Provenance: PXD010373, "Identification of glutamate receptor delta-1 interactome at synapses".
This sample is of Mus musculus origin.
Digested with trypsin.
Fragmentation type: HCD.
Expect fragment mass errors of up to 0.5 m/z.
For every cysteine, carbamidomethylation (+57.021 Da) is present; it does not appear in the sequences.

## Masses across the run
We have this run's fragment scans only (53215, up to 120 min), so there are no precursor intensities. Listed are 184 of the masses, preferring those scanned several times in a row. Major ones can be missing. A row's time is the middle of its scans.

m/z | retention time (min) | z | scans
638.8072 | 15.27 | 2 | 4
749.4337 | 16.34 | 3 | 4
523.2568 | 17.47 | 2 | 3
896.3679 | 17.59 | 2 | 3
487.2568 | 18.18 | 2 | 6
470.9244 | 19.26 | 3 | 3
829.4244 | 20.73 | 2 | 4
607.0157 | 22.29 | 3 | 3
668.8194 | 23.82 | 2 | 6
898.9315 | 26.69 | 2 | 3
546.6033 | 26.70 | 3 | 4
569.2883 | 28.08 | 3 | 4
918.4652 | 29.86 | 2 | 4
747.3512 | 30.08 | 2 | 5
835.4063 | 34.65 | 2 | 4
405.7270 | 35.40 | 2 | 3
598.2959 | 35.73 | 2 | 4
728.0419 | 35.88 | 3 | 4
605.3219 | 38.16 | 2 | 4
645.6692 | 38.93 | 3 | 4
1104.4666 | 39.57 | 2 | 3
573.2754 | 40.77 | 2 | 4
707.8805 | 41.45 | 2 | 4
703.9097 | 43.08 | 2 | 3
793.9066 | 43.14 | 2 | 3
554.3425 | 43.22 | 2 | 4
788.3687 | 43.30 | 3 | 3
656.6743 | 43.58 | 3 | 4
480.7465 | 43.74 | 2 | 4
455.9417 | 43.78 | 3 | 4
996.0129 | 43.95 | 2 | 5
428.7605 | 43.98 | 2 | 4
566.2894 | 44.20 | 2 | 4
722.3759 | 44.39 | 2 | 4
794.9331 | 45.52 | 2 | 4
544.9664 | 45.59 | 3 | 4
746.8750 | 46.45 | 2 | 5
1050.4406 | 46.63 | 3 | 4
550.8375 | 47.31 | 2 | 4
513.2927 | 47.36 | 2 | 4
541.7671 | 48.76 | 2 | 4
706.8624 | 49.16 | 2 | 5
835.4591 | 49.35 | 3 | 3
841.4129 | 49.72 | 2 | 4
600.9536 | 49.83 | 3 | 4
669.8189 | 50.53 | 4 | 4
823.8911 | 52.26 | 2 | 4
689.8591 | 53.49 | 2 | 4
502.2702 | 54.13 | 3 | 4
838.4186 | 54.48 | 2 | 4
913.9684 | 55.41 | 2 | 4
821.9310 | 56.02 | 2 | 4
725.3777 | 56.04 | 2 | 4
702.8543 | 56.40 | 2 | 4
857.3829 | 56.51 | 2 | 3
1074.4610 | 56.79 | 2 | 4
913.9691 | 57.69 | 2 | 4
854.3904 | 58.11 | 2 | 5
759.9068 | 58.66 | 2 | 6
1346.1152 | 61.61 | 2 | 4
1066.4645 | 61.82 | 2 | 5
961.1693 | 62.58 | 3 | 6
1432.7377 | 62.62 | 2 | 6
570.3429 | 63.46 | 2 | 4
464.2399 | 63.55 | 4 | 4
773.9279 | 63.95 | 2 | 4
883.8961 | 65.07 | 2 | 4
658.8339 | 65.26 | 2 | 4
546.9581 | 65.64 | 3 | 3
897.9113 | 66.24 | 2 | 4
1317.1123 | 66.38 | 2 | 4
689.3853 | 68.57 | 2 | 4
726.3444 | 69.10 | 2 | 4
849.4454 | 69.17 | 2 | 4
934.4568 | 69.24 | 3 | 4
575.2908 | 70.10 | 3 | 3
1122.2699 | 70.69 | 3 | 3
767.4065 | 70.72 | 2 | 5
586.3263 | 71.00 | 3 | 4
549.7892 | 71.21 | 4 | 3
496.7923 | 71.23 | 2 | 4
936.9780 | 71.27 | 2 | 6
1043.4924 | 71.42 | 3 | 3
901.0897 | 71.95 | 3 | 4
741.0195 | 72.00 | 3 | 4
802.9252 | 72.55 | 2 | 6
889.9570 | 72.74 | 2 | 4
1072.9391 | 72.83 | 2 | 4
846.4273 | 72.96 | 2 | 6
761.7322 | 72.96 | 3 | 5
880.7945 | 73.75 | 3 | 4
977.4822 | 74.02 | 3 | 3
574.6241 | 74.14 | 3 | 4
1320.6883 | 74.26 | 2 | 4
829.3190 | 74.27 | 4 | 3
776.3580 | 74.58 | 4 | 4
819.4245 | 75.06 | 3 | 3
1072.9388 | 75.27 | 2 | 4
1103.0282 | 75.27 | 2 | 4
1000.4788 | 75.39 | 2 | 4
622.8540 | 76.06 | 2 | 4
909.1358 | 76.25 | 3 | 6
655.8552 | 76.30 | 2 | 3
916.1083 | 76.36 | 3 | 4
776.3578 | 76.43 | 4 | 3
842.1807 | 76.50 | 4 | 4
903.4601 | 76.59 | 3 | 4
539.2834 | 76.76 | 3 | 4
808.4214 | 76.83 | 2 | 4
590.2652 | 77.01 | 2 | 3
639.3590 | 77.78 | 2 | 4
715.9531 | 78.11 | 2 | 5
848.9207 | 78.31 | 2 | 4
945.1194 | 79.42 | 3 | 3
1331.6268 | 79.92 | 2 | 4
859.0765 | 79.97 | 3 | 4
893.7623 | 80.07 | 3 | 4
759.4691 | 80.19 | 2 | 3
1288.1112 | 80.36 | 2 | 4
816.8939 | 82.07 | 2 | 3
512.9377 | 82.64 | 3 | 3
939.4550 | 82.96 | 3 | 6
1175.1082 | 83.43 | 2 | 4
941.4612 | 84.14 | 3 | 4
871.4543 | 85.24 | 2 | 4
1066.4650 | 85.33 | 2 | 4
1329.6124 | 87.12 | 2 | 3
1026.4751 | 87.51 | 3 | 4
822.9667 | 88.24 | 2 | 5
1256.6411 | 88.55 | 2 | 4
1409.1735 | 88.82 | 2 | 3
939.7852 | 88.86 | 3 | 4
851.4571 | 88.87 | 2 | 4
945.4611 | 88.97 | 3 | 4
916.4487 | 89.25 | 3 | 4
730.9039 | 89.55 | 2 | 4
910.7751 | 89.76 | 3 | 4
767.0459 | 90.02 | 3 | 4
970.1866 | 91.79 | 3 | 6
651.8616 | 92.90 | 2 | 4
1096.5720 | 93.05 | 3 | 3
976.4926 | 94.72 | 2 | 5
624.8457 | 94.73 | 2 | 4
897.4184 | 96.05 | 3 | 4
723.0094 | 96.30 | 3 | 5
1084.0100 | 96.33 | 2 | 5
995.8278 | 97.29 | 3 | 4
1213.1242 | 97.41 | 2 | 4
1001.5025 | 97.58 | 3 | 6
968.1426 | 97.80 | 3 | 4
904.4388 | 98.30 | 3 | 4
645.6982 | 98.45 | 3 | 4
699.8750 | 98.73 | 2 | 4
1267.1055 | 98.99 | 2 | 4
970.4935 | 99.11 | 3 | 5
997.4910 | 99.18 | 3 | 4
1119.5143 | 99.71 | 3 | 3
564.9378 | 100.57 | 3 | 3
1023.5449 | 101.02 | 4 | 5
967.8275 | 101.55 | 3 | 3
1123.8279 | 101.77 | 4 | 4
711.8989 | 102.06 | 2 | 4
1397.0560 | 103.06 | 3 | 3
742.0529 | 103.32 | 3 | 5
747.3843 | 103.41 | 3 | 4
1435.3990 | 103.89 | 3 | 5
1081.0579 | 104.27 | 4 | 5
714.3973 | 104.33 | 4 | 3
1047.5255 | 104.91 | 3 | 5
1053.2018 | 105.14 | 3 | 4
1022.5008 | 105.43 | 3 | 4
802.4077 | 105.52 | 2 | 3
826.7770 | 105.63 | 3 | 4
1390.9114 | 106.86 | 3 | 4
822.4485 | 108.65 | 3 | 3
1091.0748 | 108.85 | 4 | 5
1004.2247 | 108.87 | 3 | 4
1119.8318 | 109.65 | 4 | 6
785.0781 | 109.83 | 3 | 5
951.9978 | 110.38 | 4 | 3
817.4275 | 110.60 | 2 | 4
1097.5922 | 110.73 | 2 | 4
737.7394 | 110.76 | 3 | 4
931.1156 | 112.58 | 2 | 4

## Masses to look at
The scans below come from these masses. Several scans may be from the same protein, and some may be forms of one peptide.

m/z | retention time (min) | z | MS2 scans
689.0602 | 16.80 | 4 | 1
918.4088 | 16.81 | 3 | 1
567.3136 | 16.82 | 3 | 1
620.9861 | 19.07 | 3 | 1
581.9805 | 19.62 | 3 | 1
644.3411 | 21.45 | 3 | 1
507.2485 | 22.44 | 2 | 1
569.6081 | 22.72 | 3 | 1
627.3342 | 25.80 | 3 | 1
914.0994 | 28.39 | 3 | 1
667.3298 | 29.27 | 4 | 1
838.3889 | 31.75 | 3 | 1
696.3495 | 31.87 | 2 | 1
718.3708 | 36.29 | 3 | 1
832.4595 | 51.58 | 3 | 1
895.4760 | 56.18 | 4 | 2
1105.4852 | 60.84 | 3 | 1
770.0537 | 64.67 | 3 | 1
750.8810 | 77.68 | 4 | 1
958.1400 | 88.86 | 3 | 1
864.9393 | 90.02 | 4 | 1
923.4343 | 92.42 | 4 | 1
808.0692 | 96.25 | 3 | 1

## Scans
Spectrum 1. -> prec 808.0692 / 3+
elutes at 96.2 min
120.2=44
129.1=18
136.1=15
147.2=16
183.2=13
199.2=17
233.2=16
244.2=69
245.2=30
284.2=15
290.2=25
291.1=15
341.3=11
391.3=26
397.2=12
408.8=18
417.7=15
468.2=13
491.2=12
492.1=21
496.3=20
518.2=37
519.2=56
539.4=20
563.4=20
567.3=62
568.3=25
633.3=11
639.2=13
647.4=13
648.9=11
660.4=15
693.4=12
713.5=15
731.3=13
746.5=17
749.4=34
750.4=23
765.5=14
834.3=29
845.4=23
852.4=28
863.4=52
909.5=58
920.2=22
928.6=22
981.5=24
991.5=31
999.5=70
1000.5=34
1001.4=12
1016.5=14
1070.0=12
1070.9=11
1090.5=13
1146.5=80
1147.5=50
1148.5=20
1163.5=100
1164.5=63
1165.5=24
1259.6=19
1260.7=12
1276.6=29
Peptide: APGELVPTSFFIGDQNGEATFPK
Confidence: 0.95
Fragment assignments: y(11) 1163.5, b(11) 1146.5, b(10) 999.5, y(2) 244.2, y(11) iso1 1164.5, b(6) 567.3, y(8) 863.4, b(11) iso1 1147.5, imm(F) 120.2, y(7) 749.4, b(10) iso1 1000.5, y(9) 991.5, y(12) 1276.6, b(9) 852.4, y(3) 391.3, b(6) iso1 568.3, b(10)-18 981.5, y(8)-18 845.4, y(17)^2 928.6, y(9)^2 496.3, y(5) 563.4, b(12) 1259.6, y(1)-18 129.1, y(1) 147.2, b(8) 765.5, b(20)^2 1016.5, b(5) 468.2, y(12)^2 639.2, b(12) iso1 1260.7

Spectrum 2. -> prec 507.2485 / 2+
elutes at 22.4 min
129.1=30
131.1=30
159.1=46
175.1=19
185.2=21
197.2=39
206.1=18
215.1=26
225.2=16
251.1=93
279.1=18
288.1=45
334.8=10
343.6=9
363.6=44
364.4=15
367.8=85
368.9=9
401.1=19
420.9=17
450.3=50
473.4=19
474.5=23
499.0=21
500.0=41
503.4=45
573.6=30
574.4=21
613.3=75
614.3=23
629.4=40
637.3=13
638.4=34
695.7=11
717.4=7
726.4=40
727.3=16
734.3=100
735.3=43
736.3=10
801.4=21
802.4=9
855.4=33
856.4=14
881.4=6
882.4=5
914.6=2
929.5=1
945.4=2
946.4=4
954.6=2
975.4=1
Peptide: SAELYSTSR
Confidence: 0.99
Fragment assignments: b(7)-18 734.3, y(5) 613.3, y(4) 450.3, b(2) 159.1, b(3) 288.1, y(6)^2 363.6, b(7)-18 iso1 735.3, y(6) 726.4, y(7) 855.4, a(2) 131.1, y(5) iso1 614.3, y(1) 175.1, b(4) 401.1, y(6) iso1 727.3, y(7) iso1 856.4

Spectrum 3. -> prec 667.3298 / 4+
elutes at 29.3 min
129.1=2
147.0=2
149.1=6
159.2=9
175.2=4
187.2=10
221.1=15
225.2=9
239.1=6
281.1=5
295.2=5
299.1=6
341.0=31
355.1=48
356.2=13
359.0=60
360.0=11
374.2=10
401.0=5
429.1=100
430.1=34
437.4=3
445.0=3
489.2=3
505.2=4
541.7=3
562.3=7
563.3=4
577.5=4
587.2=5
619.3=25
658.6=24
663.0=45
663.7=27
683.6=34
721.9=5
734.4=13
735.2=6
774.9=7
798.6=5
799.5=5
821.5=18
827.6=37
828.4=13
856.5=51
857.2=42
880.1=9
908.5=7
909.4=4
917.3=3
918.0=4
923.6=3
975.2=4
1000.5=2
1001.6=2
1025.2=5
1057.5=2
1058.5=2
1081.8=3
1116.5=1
Peptide: VSSATFRPVIRGDKDESSDGGMAQR
Confidence: 0.99
Fragment assignments: y(24)^3 856.5, precursor-18^4 663.0, y(23)^3 827.6, b(19)^3 683.6, y(6) 619.3, y(8) 821.5, y(7) 734.4, y(3) 374.2, b(2) 187.2, a(2) 159.2, b(16)^2 880.1, y(5) 562.3, y(9) 908.5, y(7) iso1 735.2, y(1) 175.2, y(4) 505.2, y(5) iso1 563.3, y(9) iso1 909.4, b(17)^2 923.6, b(21)^2 1081.8

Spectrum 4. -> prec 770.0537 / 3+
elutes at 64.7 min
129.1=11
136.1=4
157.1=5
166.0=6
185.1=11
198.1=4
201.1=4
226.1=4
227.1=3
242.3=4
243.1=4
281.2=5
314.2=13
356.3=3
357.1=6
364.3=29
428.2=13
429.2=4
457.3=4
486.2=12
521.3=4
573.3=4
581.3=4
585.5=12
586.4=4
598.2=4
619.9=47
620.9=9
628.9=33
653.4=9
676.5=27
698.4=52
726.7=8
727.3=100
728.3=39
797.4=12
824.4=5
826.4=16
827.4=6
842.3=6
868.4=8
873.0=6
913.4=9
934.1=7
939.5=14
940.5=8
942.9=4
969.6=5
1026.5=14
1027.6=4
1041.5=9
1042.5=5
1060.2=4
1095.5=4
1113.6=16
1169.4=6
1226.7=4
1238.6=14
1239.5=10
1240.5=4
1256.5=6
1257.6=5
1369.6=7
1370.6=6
Peptide: APGMAPQMEQQSLLVPGSPGGQK
Confidence: 0.99
Fragment assignments: y(8) 727.3, y(14)^2 698.4, b(12)-18^2 619.9, y(8) iso1 728.3, b(12)^2 628.9, y(8)^2 364.3, b(13)-18^2 676.5, y(9) 826.4, y(10) 939.5, b(12)-18 1238.6, y(3)-18 314.2, b(5) 428.2, y(5) 486.2, b(11)^2 585.5, y(1)-18 129.1, b(12)-18 iso1 1239.5, b(7) 653.4, b(9) 913.4, b(10) 1041.5, b(17)^2 868.4, y(10) iso1 940.5, b(13) 1369.6, y(9) iso1 827.4, b(12) 1256.5, b(11) 1169.4, b(13) iso1 1370.6, b(4) 357.1, b(12) iso1 1257.6, b(10) iso1 1042.5, y(6) 573.3, a(3) 198.1, b(5) iso1 429.2, b(3) 226.1

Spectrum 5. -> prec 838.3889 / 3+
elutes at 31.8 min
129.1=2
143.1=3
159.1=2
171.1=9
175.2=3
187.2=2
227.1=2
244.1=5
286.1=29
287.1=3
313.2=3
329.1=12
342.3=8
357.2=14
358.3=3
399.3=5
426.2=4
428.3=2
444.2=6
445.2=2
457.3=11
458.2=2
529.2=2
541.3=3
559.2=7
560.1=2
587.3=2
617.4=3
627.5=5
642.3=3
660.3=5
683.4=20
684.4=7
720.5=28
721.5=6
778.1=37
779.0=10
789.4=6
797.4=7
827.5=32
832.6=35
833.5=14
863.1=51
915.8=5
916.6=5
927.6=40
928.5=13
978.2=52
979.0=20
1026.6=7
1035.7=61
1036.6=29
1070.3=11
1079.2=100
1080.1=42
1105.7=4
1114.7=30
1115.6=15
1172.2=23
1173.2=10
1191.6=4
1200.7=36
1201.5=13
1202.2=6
Peptide: LGDASDTEAVDGERGTAANPEPANR
Confidence: 0.99
Fragment assignments: y(21)^2 1079.2, y(20)^2 1035.7, y(19)^2 978.2, y(17)^2 863.1, y(18)^2 927.6, y(15)^2 778.1, y(24)^2 1200.7, precursor-18^3 832.6, y(16)^2 827.5, y(22)^2 1114.7, b(3) 286.1, y(14)^2 720.5, y(23)^2 1172.2, y(6) 683.4, b(4) 357.2, a(4) 329.1, y(4) 457.3, y(21)-18^2 1070.3, b(2) 171.1, b(6) 559.2, y(7) 797.4, y(6) iso1 684.4, b(8) 789.4, b(5) 444.2, y(7)^2 399.3, b(7) 660.3, y(12)^2 627.5, y(24)-18^2 1191.6, b(5)-18 426.2, b(4) iso1 358.3, b(6)-18 541.3, b(7)-18 642.3, a(2) 143.1, y(1) 175.2, y(4) iso1 458.2, b(6) iso1 560.1, b(5) iso1 445.2

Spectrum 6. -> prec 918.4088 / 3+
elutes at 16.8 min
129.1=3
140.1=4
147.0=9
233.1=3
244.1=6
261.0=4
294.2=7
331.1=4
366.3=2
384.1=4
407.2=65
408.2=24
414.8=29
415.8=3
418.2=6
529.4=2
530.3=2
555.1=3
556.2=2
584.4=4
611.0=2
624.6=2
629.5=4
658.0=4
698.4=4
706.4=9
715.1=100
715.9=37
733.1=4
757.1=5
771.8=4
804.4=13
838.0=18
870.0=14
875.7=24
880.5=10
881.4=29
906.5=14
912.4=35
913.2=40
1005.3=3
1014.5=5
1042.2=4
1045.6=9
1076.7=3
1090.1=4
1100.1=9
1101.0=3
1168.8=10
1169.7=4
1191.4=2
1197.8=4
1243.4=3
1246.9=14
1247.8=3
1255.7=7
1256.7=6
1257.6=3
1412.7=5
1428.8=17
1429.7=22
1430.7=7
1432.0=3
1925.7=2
Peptide: RRQQGSDYTSTSEEEYGSHHSSPK
Confidence: 0.90
Fragment assignments: precursor-18^3 912.4, b(7)^2 414.8, b(22)-18^2 1246.9, b(23)^3 870.0, b(14)-18^2 804.4, b(20)^2 1168.8, y(1) 147.0, b(19)^2 1100.1, b(22)^2 1255.7, y(2) 244.1, y(4) 418.2, y(3) 331.1, y(21)^3 771.8, y(11)^2 629.5, y(17) 1925.7

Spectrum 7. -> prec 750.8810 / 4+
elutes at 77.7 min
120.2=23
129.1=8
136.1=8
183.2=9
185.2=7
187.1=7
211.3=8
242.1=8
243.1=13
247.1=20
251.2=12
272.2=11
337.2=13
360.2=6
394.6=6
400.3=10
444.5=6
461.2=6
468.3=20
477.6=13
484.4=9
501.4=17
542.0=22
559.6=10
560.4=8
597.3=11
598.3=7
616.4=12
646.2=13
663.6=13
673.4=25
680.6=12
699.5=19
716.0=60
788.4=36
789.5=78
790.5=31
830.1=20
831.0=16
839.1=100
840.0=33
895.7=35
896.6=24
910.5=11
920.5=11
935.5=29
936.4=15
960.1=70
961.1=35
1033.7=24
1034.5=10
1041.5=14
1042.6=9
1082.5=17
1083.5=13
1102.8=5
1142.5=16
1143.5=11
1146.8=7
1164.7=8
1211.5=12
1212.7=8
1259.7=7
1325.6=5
Peptide: RDPQELLHNQQAFVIEFFDGDTPRK
Confidence: 0.99
Fragment assignments: b(14)^2 839.1, b(13)^2 789.5, b(16)^2 960.1, b(12)^2 716.0, y(7) 788.4, b(15)^2 895.7, y(8) 935.5, y(6) 673.4, b(17)^2 1033.7, imm(F) 120.2, y(9)^2 or y(14)-18^3 542.0, y(8)^2 468.3, y(9) 1082.5, y(4) 501.4, y(8) iso1 936.4, y(9) iso1 1083.5, y(6)^2 337.2, y(5) or b(10)^2 616.4, b(11)^2 680.6, y(4)^2 251.2, y(10) 1211.5, b(2) 272.2, y(23)^3 910.5, b(15)^3 or y(10)-18^2 597.3, y(3) 400.3, y(4)-17 484.4, b(19)^2 1164.7, a(1) or y(1)-18 129.1, y(10) iso1 1212.7, b(3)^2 185.2, y(7)^2 394.6

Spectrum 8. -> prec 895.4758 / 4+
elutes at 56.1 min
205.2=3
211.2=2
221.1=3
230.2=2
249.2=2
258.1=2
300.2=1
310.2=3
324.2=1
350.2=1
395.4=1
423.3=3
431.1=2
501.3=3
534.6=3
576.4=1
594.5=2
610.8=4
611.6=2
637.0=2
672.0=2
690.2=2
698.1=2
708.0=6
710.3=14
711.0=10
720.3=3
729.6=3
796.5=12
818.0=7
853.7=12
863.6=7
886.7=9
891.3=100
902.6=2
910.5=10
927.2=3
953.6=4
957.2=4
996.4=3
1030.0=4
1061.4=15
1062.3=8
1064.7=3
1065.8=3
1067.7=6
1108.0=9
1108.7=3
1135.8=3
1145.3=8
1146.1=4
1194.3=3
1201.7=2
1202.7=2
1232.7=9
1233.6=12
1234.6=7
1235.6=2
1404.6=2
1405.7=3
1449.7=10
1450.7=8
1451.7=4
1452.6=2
Peptide: QESFTKEPTSGPPAPGKLPHISSHPLLQDLAAAR selected as M+1
Confidence: 0.90
Fragment assignments: y(20)^2 1061.4, y(23)^3 796.5, y(27)^3 910.5, y(32)^3 1108.0, y(22)^2 1145.3, y(16)^2 863.6, y(20)^3 708.0, y(10) 1067.7, y(10)^2 534.6, b(14)^2 729.6, b(18)^2 927.2, y(5) 501.3, b(2) 258.1

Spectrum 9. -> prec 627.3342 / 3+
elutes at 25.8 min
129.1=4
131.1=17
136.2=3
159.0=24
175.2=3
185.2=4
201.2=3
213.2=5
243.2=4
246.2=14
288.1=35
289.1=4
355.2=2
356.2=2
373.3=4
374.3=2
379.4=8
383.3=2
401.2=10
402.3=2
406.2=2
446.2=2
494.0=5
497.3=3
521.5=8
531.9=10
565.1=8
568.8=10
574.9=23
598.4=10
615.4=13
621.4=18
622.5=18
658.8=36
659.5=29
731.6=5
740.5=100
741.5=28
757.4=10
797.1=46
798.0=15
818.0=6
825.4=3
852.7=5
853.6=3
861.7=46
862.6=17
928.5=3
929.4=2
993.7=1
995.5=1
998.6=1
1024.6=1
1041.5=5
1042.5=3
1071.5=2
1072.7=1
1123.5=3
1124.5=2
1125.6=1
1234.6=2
Compared with scan 2, this peptide measures about 866.50 Da heavier. Shared peaks include that scan's b(2), b(3), b(4) and y(1). Shifted by that mass, divided by the ion's charge: that scan's y(6)^2 to 797.1 (y(14)^2 here).
Peptide: SAELYSTSRKPTIAEAR
Confidence: 0.99
Fragment assignments: y(13)^2 740.5, y(14)^2 797.1, y(15)^2 861.7, y(12)^2 658.8, b(3) 288.1, b(2) 159.0, y(15)^3 574.9, precursor-18^3 621.4, a(2) 131.1, y(2) 246.2, y(11)^2 615.4, y(16)^3 598.4, b(4) 401.2, y(7) 757.4, y(14)^3 531.9, y(7)^2 379.4, y(9)^2 521.5, y(10)^2 565.1, b(15)^2 818.0, y(13)-18^2 731.6, y(15)-18^2 852.7, y(9) 1041.5, y(13)^3 494.0, a(4) 373.3, b(10) 1123.5, y(1) 175.2, imm(Y) 136.2, b(4)^2 201.2, y(9) iso1 1042.5, b(10) iso1 1124.5, b(4) iso1 402.3, b(4)-18 383.3, y(4) 446.2, b(9) 995.5

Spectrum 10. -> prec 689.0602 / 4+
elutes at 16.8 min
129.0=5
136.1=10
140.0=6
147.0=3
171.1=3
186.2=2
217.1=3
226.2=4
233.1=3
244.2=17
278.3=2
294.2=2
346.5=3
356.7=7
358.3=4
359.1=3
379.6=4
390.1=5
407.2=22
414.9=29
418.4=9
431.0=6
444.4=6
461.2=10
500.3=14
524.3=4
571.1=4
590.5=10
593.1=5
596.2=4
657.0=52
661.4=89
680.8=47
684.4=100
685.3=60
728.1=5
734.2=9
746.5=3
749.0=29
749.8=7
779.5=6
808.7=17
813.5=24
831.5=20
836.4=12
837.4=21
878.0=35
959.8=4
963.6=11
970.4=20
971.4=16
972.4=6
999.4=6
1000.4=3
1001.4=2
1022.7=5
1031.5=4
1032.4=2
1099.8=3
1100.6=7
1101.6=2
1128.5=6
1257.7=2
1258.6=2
Same neutral mass as scan 6, at another charge and at about the same time. Recurring here: that scan's b(7)^2, y(1), y(2) and y(4).
Peptide: RRQQGSDYTSTSEEEYGSHHSSPK
Confidence: 0.99
Fragment assignments: b(12)^2 684.4, b(15)^2 878.0, b(13)^2 749.0, b(7)^2 414.9, b(14)^2 813.5, b(22)^3 837.4, y(15)^2 831.5, b(21)^3 or y(22)-18^3 808.7, y(2) 244.2, y(9)^2 500.3, y(8) 836.4, y(17)^2 963.6, imm(Y) 136.1, b(10)^2 590.5, y(4) 418.4, y(10) 1128.5, y(9) 999.4, b(18)^2 1031.5, y(2)-18 226.2, y(1) 147.0, y(9) iso1 1000.4, y(11) 1257.7, y(5)^2 278.3, y(11) iso1 1258.6

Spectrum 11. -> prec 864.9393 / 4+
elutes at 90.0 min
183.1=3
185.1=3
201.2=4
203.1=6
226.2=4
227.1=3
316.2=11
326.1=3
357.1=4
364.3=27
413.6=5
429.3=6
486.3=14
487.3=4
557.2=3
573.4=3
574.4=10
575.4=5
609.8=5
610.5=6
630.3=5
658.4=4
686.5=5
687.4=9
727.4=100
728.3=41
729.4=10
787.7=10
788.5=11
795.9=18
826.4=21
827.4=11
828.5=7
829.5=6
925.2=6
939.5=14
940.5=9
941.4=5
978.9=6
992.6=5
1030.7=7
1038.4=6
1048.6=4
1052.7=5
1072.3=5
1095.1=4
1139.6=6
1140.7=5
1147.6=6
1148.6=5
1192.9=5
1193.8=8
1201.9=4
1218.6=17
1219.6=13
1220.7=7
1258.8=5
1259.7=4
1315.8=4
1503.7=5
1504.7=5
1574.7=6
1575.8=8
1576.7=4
Peptide: MALLQEFASRAPGMAPQMEQQSLLVPGSPGGQK selected as M+2
Confidence: 0.98
Fragment assignments: y(8) 727.4, y(8) iso1 728.3, y(8)^2 364.3, y(9) 826.4, b(11) 1218.6, y(5) 486.3, y(10) 939.5, b(11) iso1 1219.6, b(3) 316.2, y(9) iso1 827.4, b(10)^2 574.4, b(15)^2 787.7, y(10) iso1 940.5, b(19)^2 1030.7, y(12) 1139.6, b(15) 1574.7, b(2) 203.1, b(4) 429.3, b(10) 1147.6, y(11) 1052.7, b(11)^2 609.8, y(12) iso1 1140.7, y(7) 630.3, y(29)-18^2 1504.7, b(14) 1503.7, b(23)^2 1258.8, b(10) iso1 1148.6, b(12) 1315.8, y(5) iso1 487.3, b(5) 557.2, y(6) 573.4, b(2)-18 185.1

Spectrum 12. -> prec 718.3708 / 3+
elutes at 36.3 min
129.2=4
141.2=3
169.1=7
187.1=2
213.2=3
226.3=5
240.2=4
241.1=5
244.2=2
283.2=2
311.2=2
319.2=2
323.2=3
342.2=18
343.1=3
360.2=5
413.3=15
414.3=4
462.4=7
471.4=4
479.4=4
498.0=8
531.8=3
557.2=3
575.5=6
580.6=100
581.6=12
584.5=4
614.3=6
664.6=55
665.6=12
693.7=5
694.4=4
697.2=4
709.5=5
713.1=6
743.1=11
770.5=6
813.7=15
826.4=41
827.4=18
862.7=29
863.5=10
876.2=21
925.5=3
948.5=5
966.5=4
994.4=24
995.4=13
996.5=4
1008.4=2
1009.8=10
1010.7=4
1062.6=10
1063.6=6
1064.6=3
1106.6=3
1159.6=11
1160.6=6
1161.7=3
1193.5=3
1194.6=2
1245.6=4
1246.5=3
Peptide: SGRSPEPDPAPPKETLTFAR
Confidence: 0.90
Fragment assignments: y(10)^2 580.6, y(12)^2 664.6, b(8) 826.4, b(10) 994.4, b(8) iso1 827.4, b(10) iso1 995.4, y(10) 1159.6, y(9) 1062.6, y(10) iso1 1160.6, b(6) 614.3, y(9) iso1 1063.6, y(14)^2 770.5, a(4) 360.2, y(8)-17 948.5, y(9)^2 531.8

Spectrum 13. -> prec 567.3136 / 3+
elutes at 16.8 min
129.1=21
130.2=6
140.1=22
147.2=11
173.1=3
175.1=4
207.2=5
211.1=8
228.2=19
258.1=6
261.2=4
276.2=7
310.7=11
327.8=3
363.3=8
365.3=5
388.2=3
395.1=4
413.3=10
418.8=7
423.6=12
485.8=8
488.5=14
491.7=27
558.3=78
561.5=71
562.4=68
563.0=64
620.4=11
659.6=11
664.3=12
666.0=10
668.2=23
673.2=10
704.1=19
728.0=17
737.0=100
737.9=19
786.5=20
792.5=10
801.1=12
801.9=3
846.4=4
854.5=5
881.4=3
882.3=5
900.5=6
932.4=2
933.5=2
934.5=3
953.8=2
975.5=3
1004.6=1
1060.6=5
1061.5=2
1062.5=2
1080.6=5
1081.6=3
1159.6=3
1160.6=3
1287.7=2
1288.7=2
Peptide: VQHRVPEEALKHEK
Confidence: 0.99
Fragment assignments: y(12)^2 737.0, precursor-18^3 561.5, y(12)^3 491.7, y(11)^2 668.2, y(1)-18 129.1, b(12)-18^2 704.1, b(2) 228.2, y(12)-18^2 728.0, b(8)^2 488.5, y(13)^2 801.1, b(7)^2 423.6, y(1) 147.2, b(5) 620.4, y(11)-18^2 659.6, b(5)^2 310.7, y(3) 413.3, y(12)-18^3 485.8, b(2)-17 211.1, y(6)^2 363.3, y(7)-18^2 418.8, y(2) 276.2, y(2)-18 258.1, y(9) 1080.6, y(7) 854.5, y(3)^2 207.2, b(3) 365.3, b(7) 846.4, b(4)^2 261.2, y(3)-18 395.1, y(9) iso1 1081.6, b(8) 975.5, b(10) 1159.6, y(5)^2 327.8, b(11) 1287.7

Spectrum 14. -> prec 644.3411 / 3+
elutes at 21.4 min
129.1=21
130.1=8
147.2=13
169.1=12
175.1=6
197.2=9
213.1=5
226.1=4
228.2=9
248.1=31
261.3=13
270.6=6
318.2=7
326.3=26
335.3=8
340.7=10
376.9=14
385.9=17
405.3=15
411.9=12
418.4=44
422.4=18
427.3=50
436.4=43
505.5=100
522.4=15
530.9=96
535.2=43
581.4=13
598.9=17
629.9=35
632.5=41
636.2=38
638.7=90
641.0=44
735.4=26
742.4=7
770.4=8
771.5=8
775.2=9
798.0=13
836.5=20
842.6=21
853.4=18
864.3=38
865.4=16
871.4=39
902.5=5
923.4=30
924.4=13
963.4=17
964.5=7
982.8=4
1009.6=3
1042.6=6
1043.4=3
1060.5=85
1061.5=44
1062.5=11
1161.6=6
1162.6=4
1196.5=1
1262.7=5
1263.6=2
Peptide: RAPSKETTPVETVSAETK
Confidence: 0.99
Fragment assignments: y(10)^2 530.9, y(10) 1060.5, y(10) iso1 1061.5, b(8)^2 436.4, y(5) 535.2, b(8) 871.4, y(8) 864.3, y(2) 248.1, y(7) 735.4, a(1) or y(1)-18 129.1, b(16)^2 842.6, b(8)-18 853.4, b(11)^2 598.9, b(7)^2 385.9, y(9) 963.4, y(8) iso1 865.4, y(11)^2 581.4, y(1) 147.2, b(2) 228.2, b(6)^2 335.3, b(7) 770.4, y(9) iso1 964.5, y(11) 1161.6, b(5)^2 270.6, y(10)-18 1042.6, y(12) 1262.7, y(11) iso1 1162.6, y(10)-18 iso1 1043.4, y(12) iso1 1263.6, b(11) 1196.5

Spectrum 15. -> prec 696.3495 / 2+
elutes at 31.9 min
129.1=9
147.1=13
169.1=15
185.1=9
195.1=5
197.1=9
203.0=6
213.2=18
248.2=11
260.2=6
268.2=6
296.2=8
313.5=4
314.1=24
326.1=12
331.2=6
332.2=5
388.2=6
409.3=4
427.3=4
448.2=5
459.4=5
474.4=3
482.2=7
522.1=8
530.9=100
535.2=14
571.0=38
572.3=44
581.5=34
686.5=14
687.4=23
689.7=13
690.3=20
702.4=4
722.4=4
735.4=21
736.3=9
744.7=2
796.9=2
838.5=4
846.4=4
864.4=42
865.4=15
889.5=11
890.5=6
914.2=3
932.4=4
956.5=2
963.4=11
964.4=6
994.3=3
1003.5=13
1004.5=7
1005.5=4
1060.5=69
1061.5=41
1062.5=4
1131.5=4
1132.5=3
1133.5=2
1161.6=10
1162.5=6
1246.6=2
Relative to scan 14, this peptide measures about 539.32 Da lighter. Shared peaks include scan 14's y(5), y(7), y(8), y(9), y(10), y(10)^2, y(11) and y(11)^2.
Peptide: ETTPVETVSAETK
Confidence: 0.99
Fragment assignments: y(10)^2 530.9, y(10) 1060.5, y(11)-18^2 572.3, y(8) 864.4, y(10) iso1 1061.5, y(11)^2 581.5, b(3)-18 314.1, precursor-18^2 687.4, y(7) 735.4, b(2)-18 213.2, y(8) iso1 865.4, y(5) 535.2, y(1) 147.1, y(9) 963.4, y(2) 248.2, y(11) 1161.6, y(1)-18 129.1, y(7) iso1 736.3, y(9)^2 482.2, y(11) iso1 1162.5, a(2) 203.0, y(9) iso1 964.4, y(4) 448.2, y(8)-18 846.4

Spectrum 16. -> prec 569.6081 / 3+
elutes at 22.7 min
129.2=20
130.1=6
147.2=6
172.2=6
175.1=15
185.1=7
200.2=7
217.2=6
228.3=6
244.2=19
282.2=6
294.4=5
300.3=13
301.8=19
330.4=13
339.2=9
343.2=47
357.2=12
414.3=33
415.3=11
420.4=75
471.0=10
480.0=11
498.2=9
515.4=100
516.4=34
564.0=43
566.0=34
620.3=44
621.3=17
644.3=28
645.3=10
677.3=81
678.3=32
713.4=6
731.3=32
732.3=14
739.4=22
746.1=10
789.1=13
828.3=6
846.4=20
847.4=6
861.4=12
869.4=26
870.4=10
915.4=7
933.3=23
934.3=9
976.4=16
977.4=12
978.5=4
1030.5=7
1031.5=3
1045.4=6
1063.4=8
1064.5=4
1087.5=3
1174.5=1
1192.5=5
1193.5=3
Peptide: RAGSFTGPSDSETAPAR
Confidence: 0.99
Fragment assignments: y(5) 515.4, b(7) 677.3, y(3) 343.2, b(6) 620.3, y(5) iso1 516.4, y(4) 414.3, y(7) 731.3, b(7) iso1 678.3, y(6) 644.3, y(9) 933.3, y(8) 846.4, a(1) 129.2, b(6) iso1 621.3, b(10) 976.4, y(1) 175.1, y(7) iso1 732.3, b(9) 861.4, b(10) iso1 977.4, b(10)-18^2 480.0, y(4) iso1 415.3, y(6) iso1 645.3, y(9) iso1 934.3, b(7)^2 339.2, b(11) 1063.4, y(9)-18 915.4, y(10) 1030.5, a(2) 200.2, y(8) iso1 847.4, y(7)-18 713.4, y(8)-18 828.3, y(3)^2 172.2, b(11)-18 1045.4, b(12) 1192.5, b(11) iso1 1064.5, y(10) iso1 1031.5, y(11) 1087.5, b(12) iso1 1193.5, b(12)-18 1174.5

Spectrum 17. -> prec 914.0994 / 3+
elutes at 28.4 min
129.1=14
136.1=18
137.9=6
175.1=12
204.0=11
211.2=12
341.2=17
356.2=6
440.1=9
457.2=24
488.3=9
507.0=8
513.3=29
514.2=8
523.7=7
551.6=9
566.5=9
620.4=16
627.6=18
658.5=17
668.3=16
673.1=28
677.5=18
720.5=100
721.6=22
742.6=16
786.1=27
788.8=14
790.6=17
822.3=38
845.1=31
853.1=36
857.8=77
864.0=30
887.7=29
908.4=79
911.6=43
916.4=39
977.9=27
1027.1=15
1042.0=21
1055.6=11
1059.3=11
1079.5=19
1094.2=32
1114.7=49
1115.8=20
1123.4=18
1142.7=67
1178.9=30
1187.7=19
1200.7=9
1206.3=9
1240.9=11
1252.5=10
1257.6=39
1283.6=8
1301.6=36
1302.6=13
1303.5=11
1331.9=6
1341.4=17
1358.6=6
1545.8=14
Against scan 5, this peptide measures about 227.13 Da heavier. Recurring here: scan 5's y(1), y(4), y(12)^2, y(14)^2, y(19)^2, y(22)^2 and y(24)^2. Shifted by that mass: scan 5's b(3) to 513.3 (b(5) here).
Peptide: ARLGDASDTEAVDGERGTAANPEPANR
Confidence: 0.90
Fragment assignments: y(14)^2 720.5, precursor-18^3 908.4, b(23)^2 1142.7, y(22)^2 1114.7, b(16)^2 822.3, b(13) 1301.6, b(5) 513.3, y(19)^2 977.9, y(4) 457.2, y(11)-18 or y(21)^2 1079.5, y(12)^2 627.6, b(3) 341.2, b(13) iso1 1302.6, b(2)-17 211.2, y(1) 175.1, y(24)^2 1200.7, y(4)-17 440.1, b(26)^2 or b(13)-18 1283.6, b(5) iso1 514.2, b(14) 1358.6

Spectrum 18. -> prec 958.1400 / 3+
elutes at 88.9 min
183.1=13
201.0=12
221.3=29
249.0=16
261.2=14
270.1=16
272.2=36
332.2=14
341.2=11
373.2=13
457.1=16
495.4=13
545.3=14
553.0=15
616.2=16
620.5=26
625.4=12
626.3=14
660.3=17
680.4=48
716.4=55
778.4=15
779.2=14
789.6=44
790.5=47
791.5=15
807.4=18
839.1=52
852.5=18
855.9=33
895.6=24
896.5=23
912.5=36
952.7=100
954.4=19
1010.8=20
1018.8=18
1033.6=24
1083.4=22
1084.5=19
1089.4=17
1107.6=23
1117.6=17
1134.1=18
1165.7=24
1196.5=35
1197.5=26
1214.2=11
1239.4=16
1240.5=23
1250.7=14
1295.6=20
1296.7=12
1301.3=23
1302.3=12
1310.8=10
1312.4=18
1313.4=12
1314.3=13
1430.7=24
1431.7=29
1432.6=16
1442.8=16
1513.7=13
Compared with scan 7, this peptide measures about 128.10 Da lighter. Recurring here: that scan's b(11)^2, b(13)^2, b(14)^2, b(15)^2 and b(17)^2. Shifted by that mass: that scan's y(4) to 373.2 (y(3) here), y(6) to 545.3 (y(5) here), y(7) to 660.3 (y(6) here), y(8) to 807.4 (y(7) here), y(9) to 954.4 (y(8) here).
Peptide: RDPQELLHNQQAFVIEFFDGDTPR
Confidence: 0.99
Fragment assignments: b(14)^2 839.1, b(11)^2 680.4, b(13)^2 789.6, y(2) or b(2) 272.2, y(10) 1196.5, y(10) iso1 1197.5, b(17)^2 1033.6, b(12) 1430.7, b(15)^2 895.6, y(22)^2 or b(22)^2 1301.3, y(9) 1083.4, y(11) 1295.6, y(8) 954.4, y(9) iso1 1084.5, y(7) 807.4, b(7) 852.5, y(6) 660.3, b(10)^2 616.2, y(12) 1442.8, y(5) 545.3, b(21)^2 1250.7, b(5) 626.3, b(8)^2 495.4, y(3) 373.2, y(13) 1513.7, y(11) iso1 1296.7, a(3) 341.2

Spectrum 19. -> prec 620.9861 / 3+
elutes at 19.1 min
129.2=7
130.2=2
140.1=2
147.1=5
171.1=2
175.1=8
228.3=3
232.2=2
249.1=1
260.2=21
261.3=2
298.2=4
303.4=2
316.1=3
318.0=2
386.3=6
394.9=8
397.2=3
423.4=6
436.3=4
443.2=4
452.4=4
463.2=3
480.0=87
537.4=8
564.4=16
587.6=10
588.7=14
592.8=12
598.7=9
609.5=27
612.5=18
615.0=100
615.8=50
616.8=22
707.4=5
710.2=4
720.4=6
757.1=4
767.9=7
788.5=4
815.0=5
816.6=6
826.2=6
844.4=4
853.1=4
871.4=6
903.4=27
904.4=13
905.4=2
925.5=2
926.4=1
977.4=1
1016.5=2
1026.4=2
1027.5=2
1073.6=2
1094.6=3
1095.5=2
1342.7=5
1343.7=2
Peptide: QHRPTPADLGPGDTSRR
Confidence: 0.99
Fragment assignments: y(9)^2 480.0, b(8) 903.4, b(4)^2 or y(4)^2 260.2, y(12)-18^2 612.5, b(8) iso1 904.4, y(1) 175.1, y(14)^2 720.4, y(8)^2 423.4, b(8)-18^2 443.2, b(8)^2 452.4, b(9) 1016.5

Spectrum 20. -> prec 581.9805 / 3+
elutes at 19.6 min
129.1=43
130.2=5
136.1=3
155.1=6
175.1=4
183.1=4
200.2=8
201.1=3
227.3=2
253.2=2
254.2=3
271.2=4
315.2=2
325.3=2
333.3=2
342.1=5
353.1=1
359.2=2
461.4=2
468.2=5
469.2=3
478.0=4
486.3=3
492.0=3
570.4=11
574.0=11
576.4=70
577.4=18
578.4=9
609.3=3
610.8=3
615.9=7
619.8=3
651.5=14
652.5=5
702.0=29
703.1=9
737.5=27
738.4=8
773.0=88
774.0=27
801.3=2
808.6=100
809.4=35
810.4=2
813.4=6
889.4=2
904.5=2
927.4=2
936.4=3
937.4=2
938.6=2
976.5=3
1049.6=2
Peptide: KAAATAANTGPRQPFSR
Confidence: 0.99
Fragment assignments: y(16)^2 808.6, y(15)^2 773.0, precursor-18^3 576.4, y(13)^2 702.0, y(14)^2 737.5, y(12)^2 651.5, b(2) 200.2, y(11)^2 615.9, b(4) 342.1, b(3) 271.2, b(11)^2 478.0, y(1) 175.1, b(2)-17 183.1, b(3)^2 136.1, b(13)^2 619.8, b(3)-18 253.2

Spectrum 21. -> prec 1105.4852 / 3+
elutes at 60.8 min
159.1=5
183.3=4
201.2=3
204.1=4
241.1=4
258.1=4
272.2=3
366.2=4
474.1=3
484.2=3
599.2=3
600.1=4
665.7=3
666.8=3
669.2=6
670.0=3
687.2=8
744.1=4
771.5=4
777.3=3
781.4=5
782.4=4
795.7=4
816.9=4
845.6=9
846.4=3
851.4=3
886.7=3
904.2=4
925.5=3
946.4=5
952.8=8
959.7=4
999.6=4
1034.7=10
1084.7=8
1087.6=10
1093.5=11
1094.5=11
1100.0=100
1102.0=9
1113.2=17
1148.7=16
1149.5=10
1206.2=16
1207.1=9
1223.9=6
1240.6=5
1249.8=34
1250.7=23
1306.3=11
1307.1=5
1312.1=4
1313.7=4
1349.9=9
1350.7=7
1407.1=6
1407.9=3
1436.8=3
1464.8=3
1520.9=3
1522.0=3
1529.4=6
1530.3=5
Peptide: QEEDDSLSDAGTYTIETEAQDQEVEEARR
Confidence: 0.99
Fragment assignments: y(22)^2 1249.8, y(19)^2 1113.2, y(21)^2 1206.2, y(20)^2 1148.7, y(23)^2 1306.3, y(24)^2 1349.9, y(14)^2 845.6, b(6)-17 687.2, y(18)^2 1084.7, y(16)^2 952.8, y(27)^2 1529.4, y(25)^2 1407.1, b(5)-17 600.1, b(2) 258.1, b(2)-17 241.1, y(11)-17 1313.7, b(8) 904.2, b(5)-18 599.2, y(26)^2 1464.8, b(4)-18 484.2

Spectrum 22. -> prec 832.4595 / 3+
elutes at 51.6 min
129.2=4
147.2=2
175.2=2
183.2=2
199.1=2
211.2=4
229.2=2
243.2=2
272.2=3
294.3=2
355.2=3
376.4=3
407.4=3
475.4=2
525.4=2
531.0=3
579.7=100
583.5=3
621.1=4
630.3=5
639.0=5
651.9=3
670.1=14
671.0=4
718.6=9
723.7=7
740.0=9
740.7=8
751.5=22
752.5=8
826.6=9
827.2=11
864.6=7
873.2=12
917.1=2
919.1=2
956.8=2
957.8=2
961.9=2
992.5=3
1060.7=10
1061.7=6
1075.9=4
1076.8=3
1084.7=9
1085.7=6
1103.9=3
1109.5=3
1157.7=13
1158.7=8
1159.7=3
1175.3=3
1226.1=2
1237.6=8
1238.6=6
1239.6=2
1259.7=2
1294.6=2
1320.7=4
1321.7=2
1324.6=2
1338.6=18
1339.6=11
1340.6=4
Peptide: DSSPATRPAPEKTPPVLPAPLTPR
Confidence: 0.99
Fragment assignments: y(11)^2 579.7, y(7) 751.5, b(13) 1338.6, b(13)^2 670.1, y(11) 1157.7, b(17)^2 873.2, b(13) iso1 1339.6, y(10) 1060.7, b(14)^2 718.6, precursor-18^3 826.6, y(11) iso1 1158.7, b(12) 1237.6, y(7) iso1 752.5, y(8) 864.6, b(12) iso1 1238.6, y(10) iso1 1061.7, b(13)-18 1320.7, y(10)^2 531.0, y(3)-18 355.2, b(11) 1109.5, y(7)^2 376.4, y(2) 272.2, y(1) 175.2

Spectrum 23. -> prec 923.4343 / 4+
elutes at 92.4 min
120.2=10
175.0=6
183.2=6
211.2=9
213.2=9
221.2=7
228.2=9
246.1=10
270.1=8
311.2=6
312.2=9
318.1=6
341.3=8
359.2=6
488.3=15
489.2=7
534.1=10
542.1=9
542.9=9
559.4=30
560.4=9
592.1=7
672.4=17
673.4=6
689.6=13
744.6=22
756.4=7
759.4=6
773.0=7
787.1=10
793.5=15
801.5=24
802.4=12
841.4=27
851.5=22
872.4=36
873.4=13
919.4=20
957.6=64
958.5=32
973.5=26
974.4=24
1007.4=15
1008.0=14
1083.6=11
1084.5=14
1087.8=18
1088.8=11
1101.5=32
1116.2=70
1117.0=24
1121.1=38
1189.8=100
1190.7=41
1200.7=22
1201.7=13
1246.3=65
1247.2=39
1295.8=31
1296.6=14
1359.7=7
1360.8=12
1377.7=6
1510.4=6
Peptide: ARSQGPRDTDDDEEEPDPYGFIVQTAEIAEIAR
Confidence: 0.99
Fragment assignments: b(21)^2 1189.8, b(20)^2 1116.2, b(22)^2 1246.3, b(17)^2 957.6, y(8) 872.4, y(10) 1101.5, b(23)^2 1295.8, y(5) 559.4, y(15)^2 841.4, y(9) 973.5, y(7) 801.5, y(11) 1200.7, b(20)^3 744.6, b(15)^2 or b(8)-17 851.5, b(19)^2 1087.8, y(6) 672.4, y(4) 488.3, b(21)^3 793.5, b(27)^3 1007.4, b(10) 1084.5, y(11) iso1 1201.7, y(8) iso1 873.4, y(7) iso1 802.4, y(10)-18 or y(29)^3 1083.6, b(14)^2 787.1, y(2) 246.1, imm(F) 120.2, y(5) iso1 560.4, b(2) 228.2, b(2)-17 211.2, y(3)-18 341.3, b(24)^2 1359.7, y(6) iso1 673.4, b(27)^2 1510.4, y(3) 359.2, y(14)^2 759.4, y(1) 175.0

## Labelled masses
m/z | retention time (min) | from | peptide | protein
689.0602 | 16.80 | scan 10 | RRQQGSDYTSTSEEEYGSHHSSPK | Cep170b
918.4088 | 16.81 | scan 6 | RRQQGSDYTSTSEEEYGSHHSSPK | Cep170b
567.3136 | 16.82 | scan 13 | VQHRVPEEALKHEK | Cep170b
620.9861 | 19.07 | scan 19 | QHRPTPADLGPGDTSRR | Cep170b
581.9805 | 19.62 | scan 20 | KAAATAANTGPRQPFSR | Cep170b
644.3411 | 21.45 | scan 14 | RAPSKETTPVETVSAETK | Cep170b
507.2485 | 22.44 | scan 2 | SAELYSTSR | Cep170b
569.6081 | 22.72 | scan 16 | RAGSFTGPSDSETAPAR | Cep170b
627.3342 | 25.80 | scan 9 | SAELYSTSRKPTIAEAR | Cep170b
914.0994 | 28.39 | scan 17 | ARLGDASDTEAVDGERGTAANPEPANR | Cep170b
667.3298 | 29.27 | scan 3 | VSSATFRPVIRGDKDESSDGGMAQR | Cep170b
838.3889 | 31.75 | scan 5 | LGDASDTEAVDGERGTAANPEPANR | Cep170b
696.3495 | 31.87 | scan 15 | ETTPVETVSAETK | Cep170b
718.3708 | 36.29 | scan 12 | SGRSPEPDPAPPKETLTFAR | Cep170b
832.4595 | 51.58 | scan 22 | DSSPATRPAPEKTPPVLPAPLTPR | Cep170b
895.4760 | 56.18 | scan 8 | QESFTKEPTSGPPAPGKLPHISSHPLLQDLAAAR selected as M+1 | Cep170b
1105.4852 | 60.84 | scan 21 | QEEDDSLSDAGTYTIETEAQDQEVEEARR | Cep170b
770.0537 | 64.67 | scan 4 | APGMAPQMEQQSLLVPGSPGGQK | Cep170b
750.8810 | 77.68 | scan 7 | RDPQELLHNQQAFVIEFFDGDTPRK | Cep170b
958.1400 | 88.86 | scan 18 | RDPQELLHNQQAFVIEFFDGDTPR | Cep170b
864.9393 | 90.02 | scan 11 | MALLQEFASRAPGMAPQMEQQSLLVPGSPGGQK selected as M+2 | Cep170b
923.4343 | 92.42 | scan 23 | ARSQGPRDTDDDEEEPDPYGFIVQTAEIAEIAR | Cep170b
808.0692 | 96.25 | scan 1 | APGELVPTSFFIGDQNGEATFPK | Cep170b

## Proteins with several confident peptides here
- Scans 1, 2, 3, 4, 5, 6, 7, 8, 9, 10, 11, 12, 13, 14, 15, 16, 17, 18, 19, 20, 21, 22 and 23: 22 peptides of Centrosomal protein of 170 kDa protein B (Cep170b, Q80U49). These scans cover residues 101-114, 296-313, 392-416, 508-531, 556-584, 601-658, 778-800, 840-893, 1004-1020, 1116-1142, 1163-1179, 1186-1202, 1207-1223, 1237-1260 and 1281-1313 of its 1574 residues.